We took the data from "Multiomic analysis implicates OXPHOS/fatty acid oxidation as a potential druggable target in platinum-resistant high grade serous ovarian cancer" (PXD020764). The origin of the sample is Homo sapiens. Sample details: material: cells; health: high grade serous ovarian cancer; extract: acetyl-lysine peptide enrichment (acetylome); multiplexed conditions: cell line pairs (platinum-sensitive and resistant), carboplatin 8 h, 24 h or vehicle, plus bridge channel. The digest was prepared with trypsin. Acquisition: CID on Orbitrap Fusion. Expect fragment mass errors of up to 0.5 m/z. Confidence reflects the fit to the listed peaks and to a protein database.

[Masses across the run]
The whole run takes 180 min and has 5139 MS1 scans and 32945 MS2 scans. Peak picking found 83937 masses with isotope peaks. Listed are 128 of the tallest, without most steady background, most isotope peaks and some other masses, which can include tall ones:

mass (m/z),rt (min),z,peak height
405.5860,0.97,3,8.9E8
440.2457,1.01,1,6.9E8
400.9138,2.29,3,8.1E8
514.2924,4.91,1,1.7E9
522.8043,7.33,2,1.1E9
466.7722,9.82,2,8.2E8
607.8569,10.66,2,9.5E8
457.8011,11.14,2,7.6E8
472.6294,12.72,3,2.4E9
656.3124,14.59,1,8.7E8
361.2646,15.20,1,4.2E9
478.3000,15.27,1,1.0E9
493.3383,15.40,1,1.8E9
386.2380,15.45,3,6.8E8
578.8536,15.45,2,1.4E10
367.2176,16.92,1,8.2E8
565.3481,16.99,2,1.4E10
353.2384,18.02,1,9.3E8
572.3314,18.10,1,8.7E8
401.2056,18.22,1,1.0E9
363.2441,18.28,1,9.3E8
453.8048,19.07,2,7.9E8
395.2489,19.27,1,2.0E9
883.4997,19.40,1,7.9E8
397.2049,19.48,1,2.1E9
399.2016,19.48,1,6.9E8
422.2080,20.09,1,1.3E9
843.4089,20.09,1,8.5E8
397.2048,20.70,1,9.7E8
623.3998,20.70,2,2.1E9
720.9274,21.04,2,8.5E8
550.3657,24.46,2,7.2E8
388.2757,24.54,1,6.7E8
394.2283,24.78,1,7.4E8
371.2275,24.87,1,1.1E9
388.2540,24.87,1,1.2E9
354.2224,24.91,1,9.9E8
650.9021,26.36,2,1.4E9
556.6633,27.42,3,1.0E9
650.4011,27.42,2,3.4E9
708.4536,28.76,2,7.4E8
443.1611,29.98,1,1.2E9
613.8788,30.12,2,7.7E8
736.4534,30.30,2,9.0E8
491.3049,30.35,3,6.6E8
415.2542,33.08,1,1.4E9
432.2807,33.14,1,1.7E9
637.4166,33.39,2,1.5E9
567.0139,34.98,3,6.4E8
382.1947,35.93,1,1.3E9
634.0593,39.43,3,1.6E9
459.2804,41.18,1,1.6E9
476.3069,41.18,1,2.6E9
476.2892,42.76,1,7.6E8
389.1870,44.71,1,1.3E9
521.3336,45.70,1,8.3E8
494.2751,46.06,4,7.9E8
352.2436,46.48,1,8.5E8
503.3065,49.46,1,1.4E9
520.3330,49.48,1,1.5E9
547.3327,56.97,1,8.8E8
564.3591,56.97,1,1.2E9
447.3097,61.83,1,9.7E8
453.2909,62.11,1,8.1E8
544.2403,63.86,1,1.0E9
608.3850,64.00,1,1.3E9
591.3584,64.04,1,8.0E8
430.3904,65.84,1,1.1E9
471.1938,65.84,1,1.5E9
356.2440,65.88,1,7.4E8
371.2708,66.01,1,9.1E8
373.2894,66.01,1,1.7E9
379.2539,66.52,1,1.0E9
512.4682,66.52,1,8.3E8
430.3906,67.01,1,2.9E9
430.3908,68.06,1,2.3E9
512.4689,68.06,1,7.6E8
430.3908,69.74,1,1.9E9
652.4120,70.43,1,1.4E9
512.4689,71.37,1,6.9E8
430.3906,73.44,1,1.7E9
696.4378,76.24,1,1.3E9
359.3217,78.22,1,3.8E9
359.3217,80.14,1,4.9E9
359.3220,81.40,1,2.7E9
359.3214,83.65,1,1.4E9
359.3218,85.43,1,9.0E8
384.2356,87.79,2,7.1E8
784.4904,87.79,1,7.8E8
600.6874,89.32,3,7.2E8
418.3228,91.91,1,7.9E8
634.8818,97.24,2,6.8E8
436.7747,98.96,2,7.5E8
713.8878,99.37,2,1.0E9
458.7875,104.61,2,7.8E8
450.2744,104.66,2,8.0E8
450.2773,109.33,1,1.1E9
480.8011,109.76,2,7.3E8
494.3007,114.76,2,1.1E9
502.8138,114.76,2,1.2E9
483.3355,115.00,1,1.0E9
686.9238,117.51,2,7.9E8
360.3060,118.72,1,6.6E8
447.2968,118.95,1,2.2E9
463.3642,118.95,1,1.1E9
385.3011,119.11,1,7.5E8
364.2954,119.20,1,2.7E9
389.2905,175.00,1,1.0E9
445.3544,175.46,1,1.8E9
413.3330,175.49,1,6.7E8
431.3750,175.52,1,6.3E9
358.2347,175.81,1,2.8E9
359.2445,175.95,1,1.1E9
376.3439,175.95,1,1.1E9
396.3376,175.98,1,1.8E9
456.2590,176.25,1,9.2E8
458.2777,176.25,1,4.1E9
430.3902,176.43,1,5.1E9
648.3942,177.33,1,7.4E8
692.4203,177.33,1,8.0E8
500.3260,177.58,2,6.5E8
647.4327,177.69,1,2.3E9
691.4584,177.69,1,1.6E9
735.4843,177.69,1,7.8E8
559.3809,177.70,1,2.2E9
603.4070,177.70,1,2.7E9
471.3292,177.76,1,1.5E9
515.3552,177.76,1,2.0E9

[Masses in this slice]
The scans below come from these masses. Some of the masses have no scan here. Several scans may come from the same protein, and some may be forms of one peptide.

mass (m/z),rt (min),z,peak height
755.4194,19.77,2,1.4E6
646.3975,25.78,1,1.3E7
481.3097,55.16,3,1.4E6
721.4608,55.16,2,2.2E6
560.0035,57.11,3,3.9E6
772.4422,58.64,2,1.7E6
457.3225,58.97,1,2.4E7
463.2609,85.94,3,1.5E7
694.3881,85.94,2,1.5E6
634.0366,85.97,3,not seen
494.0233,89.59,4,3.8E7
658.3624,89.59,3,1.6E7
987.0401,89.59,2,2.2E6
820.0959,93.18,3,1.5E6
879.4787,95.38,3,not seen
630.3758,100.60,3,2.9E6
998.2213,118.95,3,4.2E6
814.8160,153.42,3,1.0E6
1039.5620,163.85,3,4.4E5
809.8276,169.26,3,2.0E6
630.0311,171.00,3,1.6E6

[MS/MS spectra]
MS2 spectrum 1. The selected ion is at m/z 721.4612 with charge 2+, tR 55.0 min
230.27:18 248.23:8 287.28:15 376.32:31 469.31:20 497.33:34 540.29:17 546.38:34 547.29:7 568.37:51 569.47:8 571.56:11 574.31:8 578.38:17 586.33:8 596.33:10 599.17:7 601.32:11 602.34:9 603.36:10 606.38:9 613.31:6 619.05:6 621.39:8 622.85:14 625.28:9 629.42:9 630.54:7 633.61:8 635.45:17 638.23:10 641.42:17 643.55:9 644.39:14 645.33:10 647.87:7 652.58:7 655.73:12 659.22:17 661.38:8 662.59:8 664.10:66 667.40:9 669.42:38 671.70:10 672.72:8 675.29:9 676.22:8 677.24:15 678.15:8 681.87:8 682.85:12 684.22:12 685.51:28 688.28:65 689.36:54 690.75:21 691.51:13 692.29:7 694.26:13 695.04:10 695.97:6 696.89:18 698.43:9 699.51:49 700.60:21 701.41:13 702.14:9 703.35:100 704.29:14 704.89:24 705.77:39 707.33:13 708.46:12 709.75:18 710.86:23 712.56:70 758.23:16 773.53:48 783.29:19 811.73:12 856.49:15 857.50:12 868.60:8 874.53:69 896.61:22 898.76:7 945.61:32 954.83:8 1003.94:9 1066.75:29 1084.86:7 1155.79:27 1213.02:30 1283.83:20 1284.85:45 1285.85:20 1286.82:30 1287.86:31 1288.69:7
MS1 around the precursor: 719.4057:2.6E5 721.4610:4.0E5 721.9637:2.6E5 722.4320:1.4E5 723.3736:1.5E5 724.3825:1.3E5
Peak assignments:
376.32 → y1 +K[TMT6plex]
546.38 → y2 +K[Acetyl]
773.53 → y5 +GGI
874.53 → y6 +T
945.61 → y7 +A
1155.79 → y9 +PL
578.38 → y9^2
287.28 → b1 +[TMT6plex]-G
497.33 → b3 +PL
568.37 → b4 +A
669.42 → b5 +T
896.61 → b8 +GGI
1066.75 → b9 +K[Acetyl]
699.51 → y4-17
469.31 → a3
540.29 → a4
868.60 → a8
641.42 → y3-18 or a5
698.43 → a6 or y4-18
712.56 → prec-18^2
547.29 → y2 isotope
569.47 → b4 isotope
700.60 → y4-17 isotope
Best candidate: [TMT6plex]-GPLATGGIK[Acetyl]K[TMT6plex] (0.99)

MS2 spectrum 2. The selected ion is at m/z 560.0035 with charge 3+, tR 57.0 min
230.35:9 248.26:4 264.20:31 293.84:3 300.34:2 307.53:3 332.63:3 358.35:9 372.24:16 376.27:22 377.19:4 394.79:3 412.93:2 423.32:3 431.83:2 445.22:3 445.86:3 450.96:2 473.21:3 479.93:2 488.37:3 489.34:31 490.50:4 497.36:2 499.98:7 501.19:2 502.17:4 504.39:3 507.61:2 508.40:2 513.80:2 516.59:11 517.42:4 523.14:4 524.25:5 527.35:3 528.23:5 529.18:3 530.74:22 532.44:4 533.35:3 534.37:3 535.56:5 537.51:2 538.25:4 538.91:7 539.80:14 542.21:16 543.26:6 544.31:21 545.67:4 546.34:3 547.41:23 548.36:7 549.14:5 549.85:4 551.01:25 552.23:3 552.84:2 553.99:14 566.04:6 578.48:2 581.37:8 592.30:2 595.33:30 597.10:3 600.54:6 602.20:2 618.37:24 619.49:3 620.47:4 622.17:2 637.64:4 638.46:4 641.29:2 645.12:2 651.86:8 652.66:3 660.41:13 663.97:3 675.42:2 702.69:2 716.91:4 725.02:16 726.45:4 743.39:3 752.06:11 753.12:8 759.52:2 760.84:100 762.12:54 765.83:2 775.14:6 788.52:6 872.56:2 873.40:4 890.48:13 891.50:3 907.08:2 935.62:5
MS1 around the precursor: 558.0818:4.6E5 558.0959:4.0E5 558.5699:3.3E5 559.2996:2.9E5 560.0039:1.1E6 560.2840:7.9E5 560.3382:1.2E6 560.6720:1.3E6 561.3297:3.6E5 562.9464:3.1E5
Peak assignments:
376.27 → y1 +K[TMT6plex]
489.34 → y2 +L
618.37 → y3 +E
788.52 → y4 +K[Acetyl]
935.62 → y5 +F
743.39 → b4
372.24 → b4^2
890.48 → b5 +F
530.74 → b6^2 +K[Acetyl]
595.33 → b7^2 +E
358.35 → y1-18
553.99 → prec-18^3
377.19 → y1 isotope
490.50 → y2 isotope
619.49 → y3 isotope
891.50 → b5 isotope
Best candidate: [TMT6plex]-VREEFK[Acetyl]ELK[TMT6plex] (0.99)

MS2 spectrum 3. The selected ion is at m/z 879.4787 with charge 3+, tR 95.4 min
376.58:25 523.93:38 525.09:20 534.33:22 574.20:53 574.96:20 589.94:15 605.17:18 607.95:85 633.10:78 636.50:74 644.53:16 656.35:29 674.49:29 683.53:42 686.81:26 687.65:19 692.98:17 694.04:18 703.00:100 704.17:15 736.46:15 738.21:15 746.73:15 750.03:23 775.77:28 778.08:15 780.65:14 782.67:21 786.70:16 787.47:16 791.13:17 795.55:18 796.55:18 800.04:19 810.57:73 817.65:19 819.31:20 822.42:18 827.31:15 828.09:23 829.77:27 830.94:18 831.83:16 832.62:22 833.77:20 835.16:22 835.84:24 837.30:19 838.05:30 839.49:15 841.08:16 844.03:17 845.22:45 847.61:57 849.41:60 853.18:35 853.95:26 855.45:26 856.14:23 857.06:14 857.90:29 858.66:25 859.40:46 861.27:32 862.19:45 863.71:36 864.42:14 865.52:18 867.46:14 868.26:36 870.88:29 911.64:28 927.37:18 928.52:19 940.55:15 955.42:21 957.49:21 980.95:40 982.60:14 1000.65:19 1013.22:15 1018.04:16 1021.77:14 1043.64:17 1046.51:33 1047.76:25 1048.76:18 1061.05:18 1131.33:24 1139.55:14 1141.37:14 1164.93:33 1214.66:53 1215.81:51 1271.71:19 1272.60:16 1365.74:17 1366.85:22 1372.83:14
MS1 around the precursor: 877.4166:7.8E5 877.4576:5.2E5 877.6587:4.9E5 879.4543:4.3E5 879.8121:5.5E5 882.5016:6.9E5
Peak assignments:
534.33 → y3 +GTK[TMT6plex]
605.17 → y4 +A
862.19 → y6 +QE
1046.51 → y8 +PS
523.93 → y8^2
1214.66 → y10 +PA
607.95 → y10^2
1271.71 → y11 +G
636.50 → y11^2
686.81 → y12^2 +T
736.46 → y13^2 +V
1365.74 → b11
683.53 → b11^2
1131.33 → b21^2
703.00 → b12-18^2
1272.60 → y11 isotope
Best candidate: [TMT6plex]-SVDSLTFSVVTGPAPSQEAGTK[TMT6plex] (0.99)

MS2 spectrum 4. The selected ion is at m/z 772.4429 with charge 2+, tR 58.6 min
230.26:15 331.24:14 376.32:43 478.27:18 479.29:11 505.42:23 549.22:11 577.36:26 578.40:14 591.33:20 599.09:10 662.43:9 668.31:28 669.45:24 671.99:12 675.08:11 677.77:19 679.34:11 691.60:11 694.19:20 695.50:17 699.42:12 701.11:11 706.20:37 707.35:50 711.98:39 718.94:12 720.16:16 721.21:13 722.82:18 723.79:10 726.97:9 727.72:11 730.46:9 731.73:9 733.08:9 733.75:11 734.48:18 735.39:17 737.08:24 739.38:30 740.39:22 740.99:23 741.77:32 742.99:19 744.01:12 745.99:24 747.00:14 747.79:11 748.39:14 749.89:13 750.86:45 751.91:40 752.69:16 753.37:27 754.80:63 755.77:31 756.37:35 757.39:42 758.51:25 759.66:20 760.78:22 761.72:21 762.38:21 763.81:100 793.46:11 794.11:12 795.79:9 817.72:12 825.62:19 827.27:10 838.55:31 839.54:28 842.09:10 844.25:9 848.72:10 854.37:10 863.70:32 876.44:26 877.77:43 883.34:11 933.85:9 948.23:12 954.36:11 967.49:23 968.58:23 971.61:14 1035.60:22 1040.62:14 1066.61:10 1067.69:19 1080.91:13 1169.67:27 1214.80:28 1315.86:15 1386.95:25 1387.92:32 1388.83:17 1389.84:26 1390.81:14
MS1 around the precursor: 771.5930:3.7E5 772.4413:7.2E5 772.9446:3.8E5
Peak assignments:
376.32 → y1 +K[TMT6plex]
505.42 → y2 +E
668.31 → y3 +Y
838.55 → y4 +K[Acetyl]
967.49 → y5 +E
1066.61 → y6 +V
331.24 → b1 +[TMT6plex]-T
478.27 → b2 +F
577.36 → b3 +V
706.20 → b4 +E
876.44 → b5 +K[Acetyl]
549.22 → a3
763.81 → prec-18^2
Best candidate: [TMT6plex]-TFVEK[Acetyl]YEK[TMT6plex] (0.90)

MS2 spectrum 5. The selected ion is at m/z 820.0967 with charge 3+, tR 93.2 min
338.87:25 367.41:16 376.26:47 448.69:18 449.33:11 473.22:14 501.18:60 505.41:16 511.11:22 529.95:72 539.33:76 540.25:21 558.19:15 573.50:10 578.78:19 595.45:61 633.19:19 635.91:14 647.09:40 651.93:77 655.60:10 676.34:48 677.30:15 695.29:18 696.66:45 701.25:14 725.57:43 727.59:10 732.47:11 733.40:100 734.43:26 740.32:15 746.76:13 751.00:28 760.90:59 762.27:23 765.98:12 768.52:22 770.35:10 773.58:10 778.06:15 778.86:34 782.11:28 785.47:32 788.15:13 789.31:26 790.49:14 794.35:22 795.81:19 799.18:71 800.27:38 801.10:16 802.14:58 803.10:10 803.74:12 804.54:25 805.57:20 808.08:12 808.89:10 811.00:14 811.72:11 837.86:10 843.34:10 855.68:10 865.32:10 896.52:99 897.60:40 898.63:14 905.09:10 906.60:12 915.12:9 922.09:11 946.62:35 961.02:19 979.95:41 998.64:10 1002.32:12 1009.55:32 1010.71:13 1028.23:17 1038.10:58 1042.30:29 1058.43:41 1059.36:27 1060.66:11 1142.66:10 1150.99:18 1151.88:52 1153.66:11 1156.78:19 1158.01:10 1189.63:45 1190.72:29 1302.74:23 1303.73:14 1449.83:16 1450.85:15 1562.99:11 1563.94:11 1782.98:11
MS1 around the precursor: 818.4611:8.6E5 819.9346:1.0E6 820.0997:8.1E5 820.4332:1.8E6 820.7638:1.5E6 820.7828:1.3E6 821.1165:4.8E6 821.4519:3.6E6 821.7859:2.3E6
Peak assignments:
376.26 → y1 +K[TMT6plex]
539.33 → y2 +Y
676.34 → y3 +H
338.87 → y3^2
733.40 → y4 +G
367.41 → y4^2
896.52 → y5 +Y
448.69 → y5^2
1009.55 → y6 +I
505.41 → y6^2
578.78 → y7^2 +F
979.95 → y14^2
501.18 → b2 +[TMT6plex]-TK[Acetyl]
1058.43 → b7
529.95 → b7^2
1189.63 → b8 +M
595.45 → b8^2
1302.74 → b9 +L
651.93 → b9^2
1449.83 → b10 +F
725.57 → b10^2
782.11 → b11^2 +I
1782.98 → b13 +YG
1042.30 → b15^2 +HY
922.09 → y13-18^2
473.22 → a2
540.25 → y2 isotope
677.30 → y3 isotope
734.43 → y4 isotope
897.60 → y5 isotope
1010.71 → y6 isotope
1059.36 → b7 isotope
1190.72 → b8 isotope
1303.73 → b9 isotope
1450.85 → b10 isotope
Best candidate: [TMT6plex]-TK[Acetyl]PSDEEMLFIYGHYK[TMT6plex] (0.99)

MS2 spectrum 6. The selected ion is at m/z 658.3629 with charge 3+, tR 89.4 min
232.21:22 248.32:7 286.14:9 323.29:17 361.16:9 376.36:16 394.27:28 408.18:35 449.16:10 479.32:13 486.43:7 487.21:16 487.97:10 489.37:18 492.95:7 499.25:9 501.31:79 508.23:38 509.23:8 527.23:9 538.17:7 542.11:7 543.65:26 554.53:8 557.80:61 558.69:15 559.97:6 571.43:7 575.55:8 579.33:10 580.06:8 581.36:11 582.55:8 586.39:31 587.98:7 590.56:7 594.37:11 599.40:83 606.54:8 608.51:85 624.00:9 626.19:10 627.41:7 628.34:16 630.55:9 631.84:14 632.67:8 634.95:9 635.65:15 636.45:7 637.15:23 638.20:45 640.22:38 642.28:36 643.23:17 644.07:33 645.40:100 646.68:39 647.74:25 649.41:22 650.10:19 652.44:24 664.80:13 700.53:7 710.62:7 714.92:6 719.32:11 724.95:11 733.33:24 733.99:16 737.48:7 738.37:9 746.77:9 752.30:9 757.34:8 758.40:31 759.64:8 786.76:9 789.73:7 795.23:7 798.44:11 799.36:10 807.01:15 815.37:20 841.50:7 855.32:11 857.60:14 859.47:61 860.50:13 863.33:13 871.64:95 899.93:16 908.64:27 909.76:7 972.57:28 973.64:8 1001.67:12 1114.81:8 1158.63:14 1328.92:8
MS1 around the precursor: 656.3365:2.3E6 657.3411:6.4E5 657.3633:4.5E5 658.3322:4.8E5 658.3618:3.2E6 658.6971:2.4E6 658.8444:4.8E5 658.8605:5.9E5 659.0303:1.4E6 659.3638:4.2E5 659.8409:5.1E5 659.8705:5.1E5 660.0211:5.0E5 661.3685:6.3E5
Peak assignments:
232.21 → y2 +GR
361.16 → y3 +E
508.23 → y4 +F
645.40 → y5 +H
323.29 → y5^2
758.40 → y6 +L
859.47 → y7 +T
972.57 → y8 +L
1158.63 → y9 +W
580.06 → y9^2
571.43 → b3 +[TMT6plex]-RGQ
408.18 → b5^2 +PF
1001.67 → b6 +W
501.31 → b6^2
557.80 → b7^2 +L
608.51 → b8^2 +T
1328.92 → b9 +L
807.01 → b11^2 +HF
871.64 → b12^2 +E
899.93 → b13^2 +G
628.34 → y5-17
841.50 → y7-18
599.40 → b8-18^2
652.44 → prec-18^3
509.23 → y4 isotope
860.50 → y7 isotope
973.64 → y8 isotope
Best candidate: [TMT6plex]-RGQPFWLTLHFEGR (0.99)

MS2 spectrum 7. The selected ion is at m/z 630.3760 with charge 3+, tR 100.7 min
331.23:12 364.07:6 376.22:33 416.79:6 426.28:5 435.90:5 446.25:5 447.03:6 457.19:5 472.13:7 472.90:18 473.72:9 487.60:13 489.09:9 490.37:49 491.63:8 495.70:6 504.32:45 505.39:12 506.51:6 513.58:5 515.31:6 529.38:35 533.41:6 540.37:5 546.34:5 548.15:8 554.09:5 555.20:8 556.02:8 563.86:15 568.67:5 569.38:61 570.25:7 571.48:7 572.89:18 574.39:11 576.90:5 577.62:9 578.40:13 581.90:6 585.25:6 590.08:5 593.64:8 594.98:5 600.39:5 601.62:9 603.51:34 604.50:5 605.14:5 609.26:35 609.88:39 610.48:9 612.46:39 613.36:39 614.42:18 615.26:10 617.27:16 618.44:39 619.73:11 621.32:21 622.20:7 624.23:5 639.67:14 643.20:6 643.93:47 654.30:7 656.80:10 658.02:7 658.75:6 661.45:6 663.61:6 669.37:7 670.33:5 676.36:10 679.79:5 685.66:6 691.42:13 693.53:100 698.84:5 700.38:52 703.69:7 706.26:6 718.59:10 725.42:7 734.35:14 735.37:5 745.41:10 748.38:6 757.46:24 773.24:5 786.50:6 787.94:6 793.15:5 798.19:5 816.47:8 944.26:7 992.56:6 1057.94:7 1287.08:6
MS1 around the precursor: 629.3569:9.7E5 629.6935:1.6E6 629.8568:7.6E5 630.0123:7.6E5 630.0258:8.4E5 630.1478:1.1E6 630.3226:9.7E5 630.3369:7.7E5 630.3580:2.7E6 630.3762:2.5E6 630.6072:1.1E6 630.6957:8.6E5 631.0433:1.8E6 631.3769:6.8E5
Peak assignments:
376.22 → y1 +K[TMT6plex]
504.32 → y2 +Q
617.27 → y3 +L
816.47 → b6
472.90 → b7^2 +Q
529.38 → b8^2 +L
693.53 → b11^2 +SQL
757.46 → b12^2 +Q
563.86 → b9-18^2 or y8-18^2
572.89 → y8^2 or b9^2
745.41 → y4 or b5
505.39 → y2 isotope
Best candidate: [TMT6plex]-IDSLSAQLSQLQK[TMT6plex] (0.90)

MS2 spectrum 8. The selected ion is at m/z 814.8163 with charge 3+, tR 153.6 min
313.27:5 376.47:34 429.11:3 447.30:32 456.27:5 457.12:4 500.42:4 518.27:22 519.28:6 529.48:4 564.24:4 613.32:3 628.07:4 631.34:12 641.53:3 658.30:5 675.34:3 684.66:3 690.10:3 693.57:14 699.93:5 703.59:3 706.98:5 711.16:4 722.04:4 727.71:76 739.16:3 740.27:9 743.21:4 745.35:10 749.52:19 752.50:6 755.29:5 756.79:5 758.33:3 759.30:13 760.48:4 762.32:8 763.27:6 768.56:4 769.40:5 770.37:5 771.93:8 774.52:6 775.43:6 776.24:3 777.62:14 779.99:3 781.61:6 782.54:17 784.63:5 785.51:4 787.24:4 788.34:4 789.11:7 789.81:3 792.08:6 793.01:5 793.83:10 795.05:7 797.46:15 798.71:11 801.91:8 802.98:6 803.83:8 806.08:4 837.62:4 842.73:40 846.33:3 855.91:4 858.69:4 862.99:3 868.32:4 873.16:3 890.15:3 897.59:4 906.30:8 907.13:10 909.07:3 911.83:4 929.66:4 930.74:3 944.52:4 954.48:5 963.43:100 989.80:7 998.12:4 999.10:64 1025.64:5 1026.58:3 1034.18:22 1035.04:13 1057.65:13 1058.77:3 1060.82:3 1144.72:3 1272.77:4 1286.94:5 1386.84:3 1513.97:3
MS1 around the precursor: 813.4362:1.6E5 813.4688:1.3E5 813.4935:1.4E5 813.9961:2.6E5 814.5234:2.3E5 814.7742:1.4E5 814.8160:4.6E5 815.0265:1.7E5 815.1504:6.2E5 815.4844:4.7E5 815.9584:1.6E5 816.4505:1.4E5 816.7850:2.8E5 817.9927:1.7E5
Relative to scan 7, the neutral mass is about 553.32 Da heavier. Recurring here: scan 7's y1. Moved by the same mass, divided by the ion's charge: scan 7's b12^2 to 1034.18 (b17^2 here), y2 to 1057.65 (y7 here).
Peak assignments:
376.47 → y1 +K[TMT6plex]
447.30 → y2 +A
518.27 → y3 +A
631.34 → y4 +L
759.30 → y5 +Q
929.66 → y6 +K[Acetyl]
1057.65 → y7 +Q
658.30 → b4
745.35 → b5 +S
944.52 → b7 +AQ
1144.72 → b9 +LS
1272.77 → b10 +Q
842.73 → b13^2 +LQK[Acetyl]
963.43 → b15^2 +QL
1034.18 → b17^2 +AA
693.57 → y10^2 or b11^2
519.28 → y3 isotope
760.48 → y5 isotope
930.74 → y6 isotope
1058.77 → y7 isotope
Best candidate: [TMT6plex]-IDSLSAQLSQLQK[Acetyl]QLAAK[TMT6plex] (0.99)

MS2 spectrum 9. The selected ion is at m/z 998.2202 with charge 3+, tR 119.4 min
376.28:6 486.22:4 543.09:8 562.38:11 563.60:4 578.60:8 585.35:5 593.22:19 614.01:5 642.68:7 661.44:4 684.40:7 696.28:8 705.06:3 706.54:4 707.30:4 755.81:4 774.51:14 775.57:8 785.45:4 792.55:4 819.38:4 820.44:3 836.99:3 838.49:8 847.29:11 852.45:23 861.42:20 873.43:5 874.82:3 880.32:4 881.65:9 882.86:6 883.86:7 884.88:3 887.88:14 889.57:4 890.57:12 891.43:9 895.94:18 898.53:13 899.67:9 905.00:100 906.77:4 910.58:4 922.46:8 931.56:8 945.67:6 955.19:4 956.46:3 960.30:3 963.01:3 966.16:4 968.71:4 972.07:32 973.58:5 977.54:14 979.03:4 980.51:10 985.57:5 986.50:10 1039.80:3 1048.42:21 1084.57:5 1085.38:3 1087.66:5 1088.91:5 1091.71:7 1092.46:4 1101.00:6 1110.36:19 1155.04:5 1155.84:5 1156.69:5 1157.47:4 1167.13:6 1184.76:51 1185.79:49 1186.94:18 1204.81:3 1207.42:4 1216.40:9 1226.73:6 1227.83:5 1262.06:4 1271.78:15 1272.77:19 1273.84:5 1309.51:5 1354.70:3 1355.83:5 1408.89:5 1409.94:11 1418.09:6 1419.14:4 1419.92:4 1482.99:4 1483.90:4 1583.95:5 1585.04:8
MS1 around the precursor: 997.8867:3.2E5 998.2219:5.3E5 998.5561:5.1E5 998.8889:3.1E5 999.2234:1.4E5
Peak assignments: nothing assigned
Best candidate: no peptide assigned

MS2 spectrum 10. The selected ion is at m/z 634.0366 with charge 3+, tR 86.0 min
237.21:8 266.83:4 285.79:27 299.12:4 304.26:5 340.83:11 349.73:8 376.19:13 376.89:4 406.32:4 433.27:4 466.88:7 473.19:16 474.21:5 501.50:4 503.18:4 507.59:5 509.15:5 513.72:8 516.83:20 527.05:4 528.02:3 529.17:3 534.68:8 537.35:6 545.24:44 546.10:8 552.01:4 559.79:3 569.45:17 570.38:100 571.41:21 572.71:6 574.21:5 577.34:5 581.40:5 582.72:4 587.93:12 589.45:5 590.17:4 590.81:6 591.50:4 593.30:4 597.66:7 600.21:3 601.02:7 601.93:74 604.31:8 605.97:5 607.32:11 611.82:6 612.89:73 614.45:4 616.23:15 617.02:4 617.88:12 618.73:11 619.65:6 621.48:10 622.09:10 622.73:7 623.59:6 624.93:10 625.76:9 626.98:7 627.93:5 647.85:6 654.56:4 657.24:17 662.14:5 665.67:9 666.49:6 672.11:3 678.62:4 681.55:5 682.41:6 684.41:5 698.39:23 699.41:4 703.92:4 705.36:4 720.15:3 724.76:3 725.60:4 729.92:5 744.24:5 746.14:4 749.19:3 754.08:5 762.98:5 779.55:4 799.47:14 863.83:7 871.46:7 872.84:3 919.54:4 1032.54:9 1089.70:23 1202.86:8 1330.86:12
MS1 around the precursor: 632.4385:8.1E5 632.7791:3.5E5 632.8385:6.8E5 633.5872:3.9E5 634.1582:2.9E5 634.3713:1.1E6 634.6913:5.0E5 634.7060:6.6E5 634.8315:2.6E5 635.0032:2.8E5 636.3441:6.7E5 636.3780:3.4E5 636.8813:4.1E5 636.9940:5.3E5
Peak assignments:
376.19 → y1 +K[TMT6plex]
473.19 → y2 +P
570.38 → y3 +P
285.79 → y3^2
698.39 → y4 +Q
612.89 → y9^2
529.17 → b2 +[TMT6plex]-EK[Acetyl]
919.54 → b5 +FEN
1032.54 → b6 +L
516.83 → b6^2
1089.70 → b7 +G
545.24 → b7^2
601.93 → b8^2 +I
1330.86 → b9 +Q
665.67 → b9^2
657.24 → b9-18^2 or b9-17^2
474.21 → y2 isotope
571.41 → y3 isotope
699.41 → y4 isotope
Best candidate: [TMT6plex]-EK[Acetyl]FENLGIQPPK[TMT6plex] (0.99)

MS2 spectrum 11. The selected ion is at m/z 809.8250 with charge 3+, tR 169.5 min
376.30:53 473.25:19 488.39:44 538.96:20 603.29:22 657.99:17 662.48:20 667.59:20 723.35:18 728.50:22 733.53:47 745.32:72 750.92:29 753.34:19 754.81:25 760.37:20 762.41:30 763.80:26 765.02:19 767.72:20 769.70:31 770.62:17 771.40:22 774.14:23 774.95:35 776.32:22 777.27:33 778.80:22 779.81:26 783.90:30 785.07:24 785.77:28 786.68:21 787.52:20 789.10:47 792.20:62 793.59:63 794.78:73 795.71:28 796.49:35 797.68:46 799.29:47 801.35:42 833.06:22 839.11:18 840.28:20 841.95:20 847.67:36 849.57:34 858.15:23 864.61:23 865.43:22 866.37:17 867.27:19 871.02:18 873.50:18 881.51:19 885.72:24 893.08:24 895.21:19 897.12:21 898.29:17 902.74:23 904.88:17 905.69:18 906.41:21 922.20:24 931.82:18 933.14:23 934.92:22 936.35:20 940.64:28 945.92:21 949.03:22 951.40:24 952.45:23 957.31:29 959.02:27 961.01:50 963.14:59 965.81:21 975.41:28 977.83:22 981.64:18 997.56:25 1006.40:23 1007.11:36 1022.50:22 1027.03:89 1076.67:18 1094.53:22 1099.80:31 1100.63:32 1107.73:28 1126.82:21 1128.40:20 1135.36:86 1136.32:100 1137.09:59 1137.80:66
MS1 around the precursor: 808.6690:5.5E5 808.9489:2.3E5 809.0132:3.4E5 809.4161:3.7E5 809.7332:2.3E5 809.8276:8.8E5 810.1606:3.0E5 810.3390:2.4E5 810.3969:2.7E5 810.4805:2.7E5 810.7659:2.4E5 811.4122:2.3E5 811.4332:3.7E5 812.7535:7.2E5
Peak assignments:
376.30 → y1 +K[TMT6plex]
733.53 → y2 +K[TMT6plex]
847.67 → y3 +N
1107.73 → y5 +FL
667.59 → y7^2 +IL
767.72 → y9^2 +SI
933.14 → y12^2 +TET
1007.11 → y13^2 +F
793.59 → b4
981.64 → b6 +TS
1094.53 → b7 +I
1027.03 → b13^2
Best candidate: [TMT6plex]-WFTETSIILFLNK[TMT6plex]K[TMT6plex] (0.99)

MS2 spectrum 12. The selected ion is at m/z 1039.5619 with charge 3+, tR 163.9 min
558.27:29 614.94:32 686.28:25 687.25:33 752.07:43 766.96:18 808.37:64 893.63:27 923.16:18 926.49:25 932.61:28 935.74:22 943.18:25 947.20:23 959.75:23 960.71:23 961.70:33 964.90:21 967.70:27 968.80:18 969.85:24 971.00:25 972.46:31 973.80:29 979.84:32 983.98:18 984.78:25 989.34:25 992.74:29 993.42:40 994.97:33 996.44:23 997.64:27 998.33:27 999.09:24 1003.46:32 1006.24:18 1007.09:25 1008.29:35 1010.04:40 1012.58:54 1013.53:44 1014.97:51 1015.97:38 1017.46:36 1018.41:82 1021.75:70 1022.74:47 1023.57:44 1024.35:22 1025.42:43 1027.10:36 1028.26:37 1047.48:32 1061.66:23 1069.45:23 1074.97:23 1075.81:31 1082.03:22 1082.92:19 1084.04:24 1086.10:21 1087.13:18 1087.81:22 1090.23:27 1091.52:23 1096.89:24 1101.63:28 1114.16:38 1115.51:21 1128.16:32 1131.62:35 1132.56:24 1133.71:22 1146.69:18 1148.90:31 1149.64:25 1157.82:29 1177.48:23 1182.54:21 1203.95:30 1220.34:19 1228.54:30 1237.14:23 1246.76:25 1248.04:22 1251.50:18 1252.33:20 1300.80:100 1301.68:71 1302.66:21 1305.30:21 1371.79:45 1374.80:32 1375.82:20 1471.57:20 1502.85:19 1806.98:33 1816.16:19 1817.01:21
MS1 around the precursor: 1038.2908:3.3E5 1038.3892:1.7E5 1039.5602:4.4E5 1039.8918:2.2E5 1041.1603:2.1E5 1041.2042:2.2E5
Peak assignments:
926.49 → y8
1203.95 → y10 +YN
1300.80 → y11 +P
1371.79 → y12 +A
935.74 → y16^2
961.70 → b6
1246.76 → b9 +ATL
1374.80 → b10 +Q
1502.85 → b11 +Q
808.37 → b12^2 +L
1816.16 → b14 +EA
1471.57 → b24^2
1301.68 → y11 isotope
1375.82 → b10 isotope
1817.01 → b14 isotope
Best candidate: [TMT6plex]-IQLTFEATLQQLEAPYNSDTVLVHR selected as M+1 (0.80) or anything else (0.20)

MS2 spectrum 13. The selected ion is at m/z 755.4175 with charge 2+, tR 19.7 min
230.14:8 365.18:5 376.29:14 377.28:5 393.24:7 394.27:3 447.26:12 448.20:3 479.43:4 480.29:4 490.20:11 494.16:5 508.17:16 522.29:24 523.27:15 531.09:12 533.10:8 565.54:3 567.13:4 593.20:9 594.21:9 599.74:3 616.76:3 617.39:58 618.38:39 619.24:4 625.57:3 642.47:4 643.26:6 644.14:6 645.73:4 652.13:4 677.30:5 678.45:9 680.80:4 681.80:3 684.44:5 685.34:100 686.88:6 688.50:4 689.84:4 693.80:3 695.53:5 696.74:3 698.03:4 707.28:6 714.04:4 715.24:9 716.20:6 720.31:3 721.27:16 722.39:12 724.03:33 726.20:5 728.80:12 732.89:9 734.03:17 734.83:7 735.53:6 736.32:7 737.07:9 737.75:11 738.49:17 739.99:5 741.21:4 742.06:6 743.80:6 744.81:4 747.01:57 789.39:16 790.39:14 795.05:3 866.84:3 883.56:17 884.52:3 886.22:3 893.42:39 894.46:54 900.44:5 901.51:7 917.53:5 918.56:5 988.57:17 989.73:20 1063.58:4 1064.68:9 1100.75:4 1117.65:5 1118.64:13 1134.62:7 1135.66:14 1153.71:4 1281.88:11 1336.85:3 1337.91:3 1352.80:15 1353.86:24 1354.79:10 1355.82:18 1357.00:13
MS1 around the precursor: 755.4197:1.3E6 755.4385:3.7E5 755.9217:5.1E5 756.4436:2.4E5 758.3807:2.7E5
Peak assignments:
376.29 → y1 +K[TMT6plex]
447.26 → y2 +A
617.39 → y3 +K[Acetyl]
789.39 → y5 +GD
917.53 → y6 +Q
988.57 → y7 +A
1117.65 → y8 +E
393.24 → b1 +[TMT6plex]-Y
522.29 → b2 +E
593.20 → b3 +A
721.27 → b4 +Q
893.42 → b6 +GD
1063.58 → b7 +K[Acetyl]
1134.62 → b8 +A
900.44 → y6-17
365.18 → a1
377.28 → y1 isotope
448.20 → y2 isotope
Best candidate: [TMT6plex]-YEAQGDK[Acetyl]AK[TMT6plex] (0.99)

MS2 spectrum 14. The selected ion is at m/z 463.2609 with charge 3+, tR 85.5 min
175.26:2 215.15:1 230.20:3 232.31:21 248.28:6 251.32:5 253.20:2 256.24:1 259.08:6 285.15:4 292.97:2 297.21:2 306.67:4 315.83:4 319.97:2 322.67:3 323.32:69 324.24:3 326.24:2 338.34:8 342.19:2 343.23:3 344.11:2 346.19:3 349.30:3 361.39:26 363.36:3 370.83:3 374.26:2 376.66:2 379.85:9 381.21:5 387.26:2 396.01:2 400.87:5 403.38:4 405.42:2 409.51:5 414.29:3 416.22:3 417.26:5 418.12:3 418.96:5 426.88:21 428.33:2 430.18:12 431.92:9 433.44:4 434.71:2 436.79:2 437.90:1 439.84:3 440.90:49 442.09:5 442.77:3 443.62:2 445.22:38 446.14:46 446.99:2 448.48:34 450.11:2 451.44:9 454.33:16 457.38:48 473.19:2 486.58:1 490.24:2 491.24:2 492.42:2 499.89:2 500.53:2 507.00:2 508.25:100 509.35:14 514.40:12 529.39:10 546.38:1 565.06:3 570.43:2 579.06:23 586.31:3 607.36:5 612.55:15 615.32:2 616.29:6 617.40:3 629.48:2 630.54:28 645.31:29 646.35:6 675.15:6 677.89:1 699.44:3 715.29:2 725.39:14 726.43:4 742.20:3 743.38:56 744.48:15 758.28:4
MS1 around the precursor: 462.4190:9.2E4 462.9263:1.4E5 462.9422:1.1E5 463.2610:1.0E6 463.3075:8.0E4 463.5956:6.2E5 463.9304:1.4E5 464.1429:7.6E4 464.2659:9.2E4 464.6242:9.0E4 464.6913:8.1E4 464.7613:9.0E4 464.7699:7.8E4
Compared with scan 6, the neutral mass is about 585.31 Da lighter. Recurring here: that scan's y2, y3, y4, y5 and y5^2. Moved by the same mass, divided by the ion's charge: that scan's b6 to 416.22 (b1 here), b9 to 743.38 (b4 here), b11^2 to 514.40 (b6^2 here), b12^2 to 579.06 (b7^2 here).
Peak assignments:
175.26 → y1 +R
232.31 → y2 +G
361.39 → y3 +E
508.25 → y4 +F
645.31 → y5 +H
323.32 → y5^2
379.85 → y6^2 +L
430.18 → y7^2 +T
416.22 → b1 +[TMT6plex]-W
529.39 → b2 +L
630.54 → b3 +T
743.38 → b4 +L
440.90 → b5^2 +H
514.40 → b6^2 +F
579.06 → b7^2 +E
612.55 → b3-18
431.92 → b5-18^2
457.38 → prec-18^3
509.35 → y4 isotope
646.35 → y5 isotope
744.48 → b4 isotope
Best candidate: [TMT6plex]-WLTLHFEGR (0.99)

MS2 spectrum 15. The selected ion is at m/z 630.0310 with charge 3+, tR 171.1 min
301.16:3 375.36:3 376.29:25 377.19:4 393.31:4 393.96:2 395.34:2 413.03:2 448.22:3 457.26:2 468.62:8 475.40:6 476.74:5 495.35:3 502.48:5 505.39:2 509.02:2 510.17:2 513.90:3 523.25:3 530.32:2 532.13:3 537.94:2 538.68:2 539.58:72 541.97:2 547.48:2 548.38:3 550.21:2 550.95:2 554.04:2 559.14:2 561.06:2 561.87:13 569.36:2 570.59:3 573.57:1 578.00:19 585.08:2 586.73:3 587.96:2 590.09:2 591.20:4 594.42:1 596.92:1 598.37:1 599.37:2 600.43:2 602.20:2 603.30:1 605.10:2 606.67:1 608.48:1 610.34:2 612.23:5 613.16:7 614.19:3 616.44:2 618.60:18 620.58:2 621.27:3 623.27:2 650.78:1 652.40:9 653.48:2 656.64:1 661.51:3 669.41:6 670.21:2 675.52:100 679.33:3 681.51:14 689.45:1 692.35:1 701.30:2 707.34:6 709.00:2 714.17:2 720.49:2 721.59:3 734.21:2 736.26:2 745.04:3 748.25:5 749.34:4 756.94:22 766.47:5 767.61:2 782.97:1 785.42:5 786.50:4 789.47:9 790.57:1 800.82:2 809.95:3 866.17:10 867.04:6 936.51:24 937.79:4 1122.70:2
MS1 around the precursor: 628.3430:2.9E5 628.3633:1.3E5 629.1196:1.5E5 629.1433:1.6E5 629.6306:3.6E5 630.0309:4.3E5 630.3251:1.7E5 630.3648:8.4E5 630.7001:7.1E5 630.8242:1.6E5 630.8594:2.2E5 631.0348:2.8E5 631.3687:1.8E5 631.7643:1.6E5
Peak assignments:
376.29 → y1 +K[TMT6plex]
539.58 → y2 +Y
652.40 → y3 +L
766.47 → y4 +N
476.74 → y5^2 +W
789.47 → b5
936.51 → b6 +F
1122.70 → b7 +W
561.87 → b7^2
618.60 → b8^2 +N
675.52 → b9^2 +L
756.94 → b10^2 +Y
377.19 → y1 isotope
653.48 → y3 isotope
767.61 → y4 isotope
790.57 → b5 isotope
Best candidate: [TMT6plex]-GELFLFWNLYK[TMT6plex] (0.99)

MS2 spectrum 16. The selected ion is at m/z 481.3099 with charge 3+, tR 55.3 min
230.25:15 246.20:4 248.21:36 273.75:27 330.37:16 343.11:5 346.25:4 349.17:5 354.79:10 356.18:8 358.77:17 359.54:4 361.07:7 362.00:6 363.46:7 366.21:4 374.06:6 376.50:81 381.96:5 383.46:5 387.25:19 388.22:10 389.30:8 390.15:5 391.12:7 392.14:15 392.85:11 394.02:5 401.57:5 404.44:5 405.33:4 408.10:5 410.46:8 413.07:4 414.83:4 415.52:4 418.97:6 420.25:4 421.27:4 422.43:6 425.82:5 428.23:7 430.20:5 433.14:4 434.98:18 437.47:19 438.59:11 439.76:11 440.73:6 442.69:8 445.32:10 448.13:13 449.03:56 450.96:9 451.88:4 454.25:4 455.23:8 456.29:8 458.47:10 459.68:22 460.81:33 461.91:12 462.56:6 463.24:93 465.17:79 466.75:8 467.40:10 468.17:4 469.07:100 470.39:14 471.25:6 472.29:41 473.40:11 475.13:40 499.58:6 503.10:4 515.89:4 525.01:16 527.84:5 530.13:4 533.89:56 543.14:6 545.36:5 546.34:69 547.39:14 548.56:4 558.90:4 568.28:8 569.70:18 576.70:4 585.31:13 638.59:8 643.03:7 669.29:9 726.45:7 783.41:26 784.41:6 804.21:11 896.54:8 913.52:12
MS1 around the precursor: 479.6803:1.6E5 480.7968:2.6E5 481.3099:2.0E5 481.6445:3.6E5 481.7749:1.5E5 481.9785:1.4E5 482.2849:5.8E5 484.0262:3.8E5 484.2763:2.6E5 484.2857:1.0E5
Same neutral mass as scan 1, in a different charge state and at about the same time. Shared peaks include scan 1's b4, b5, b8, y1 and y2.
Peak assignments:
376.50 → y1 +K[TMT6plex]
546.34 → y2 +K[Acetyl]
273.75 → y2^2
330.37 → y3^2 +I
358.77 → y4^2 +G
387.25 → y5^2 +G
568.28 → b4
669.29 → b5 +T
726.45 → b6 +G
783.41 → b7 +G
392.14 → b7^2
896.54 → b8 +I
449.03 → b8^2
533.89 → b9^2 +K[Acetyl]
354.79 → b6-18^2
439.76 → b8-18^2
525.01 → b9-18^2
356.18 → a2
547.39 → y2 isotope
784.41 → b7 isotope
Best candidate: [TMT6plex]-GPLATGGIK[Acetyl]K[TMT6plex] (0.99)

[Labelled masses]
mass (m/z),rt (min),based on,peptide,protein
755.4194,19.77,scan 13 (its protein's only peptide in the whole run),[TMT6plex]-YEAQGDK[Acetyl]AK[TMT6plex],VPS4B (rests on one peptide)
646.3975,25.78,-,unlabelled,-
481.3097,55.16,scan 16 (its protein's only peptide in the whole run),[TMT6plex]-GPLATGGIK[Acetyl]K[TMT6plex],TMA7B (or a close relative) (rests on one peptide)
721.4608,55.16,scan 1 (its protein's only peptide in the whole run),[TMT6plex]-GPLATGGIK[Acetyl]K[TMT6plex],TMA7B (or a close relative) (rests on one peptide)
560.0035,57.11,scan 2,[TMT6plex]-VREEFK[Acetyl]ELK[TMT6plex],LMNA
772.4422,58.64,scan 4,[TMT6plex]-TFVEK[Acetyl]YEK[TMT6plex],CDC37
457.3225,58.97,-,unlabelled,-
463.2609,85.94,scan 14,[TMT6plex]-WLTLHFEGR,TGM2
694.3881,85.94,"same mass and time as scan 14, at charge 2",[TMT6plex]-WLTLHFEGR,TGM2
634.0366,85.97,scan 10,[TMT6plex]-EK[Acetyl]FENLGIQPPK[TMT6plex],PSMC3
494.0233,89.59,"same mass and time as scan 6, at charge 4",[TMT6plex]-RGQPFWLTLHFEGR,TGM2
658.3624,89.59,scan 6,[TMT6plex]-RGQPFWLTLHFEGR,TGM2
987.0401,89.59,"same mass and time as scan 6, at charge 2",[TMT6plex]-RGQPFWLTLHFEGR,TGM2
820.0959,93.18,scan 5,[TMT6plex]-TK[Acetyl]PSDEEMLFIYGHYK[TMT6plex],DBI
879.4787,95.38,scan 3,[TMT6plex]-SVDSLTFSVVTGPAPSQEAGTK[TMT6plex],TGM2
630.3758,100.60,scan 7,[TMT6plex]-IDSLSAQLSQLQK[TMT6plex],LMNA
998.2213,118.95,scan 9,unlabelled,-
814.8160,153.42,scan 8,[TMT6plex]-IDSLSAQLSQLQK[Acetyl]QLAAK[TMT6plex],LMNA
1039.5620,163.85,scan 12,[TMT6plex]-IQLTFEATLQQLEAPYNSDTVLVHR selected as M+1 (uncertain),"KDM1A, if the peptide is right"
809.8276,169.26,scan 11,[TMT6plex]-WFTETSIILFLNK[TMT6plex]K[TMT6plex],GNAI3
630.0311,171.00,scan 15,[TMT6plex]-GELFLFWNLYK[TMT6plex],KDM1A

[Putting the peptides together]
- Scans 2, 7 and 8: 3 peptides of Prelamin-A/C (LMNA, P02545). These scans cover residues 109-117 and 299-316 of its 664 residues.
- Scans 3, 6 and 14: 3 peptides of Protein-glutamine gamma-glutamyltransferase 2 (TGM2, P21980). These scans cover residues 35-48 and 53-74 of its 687 residues.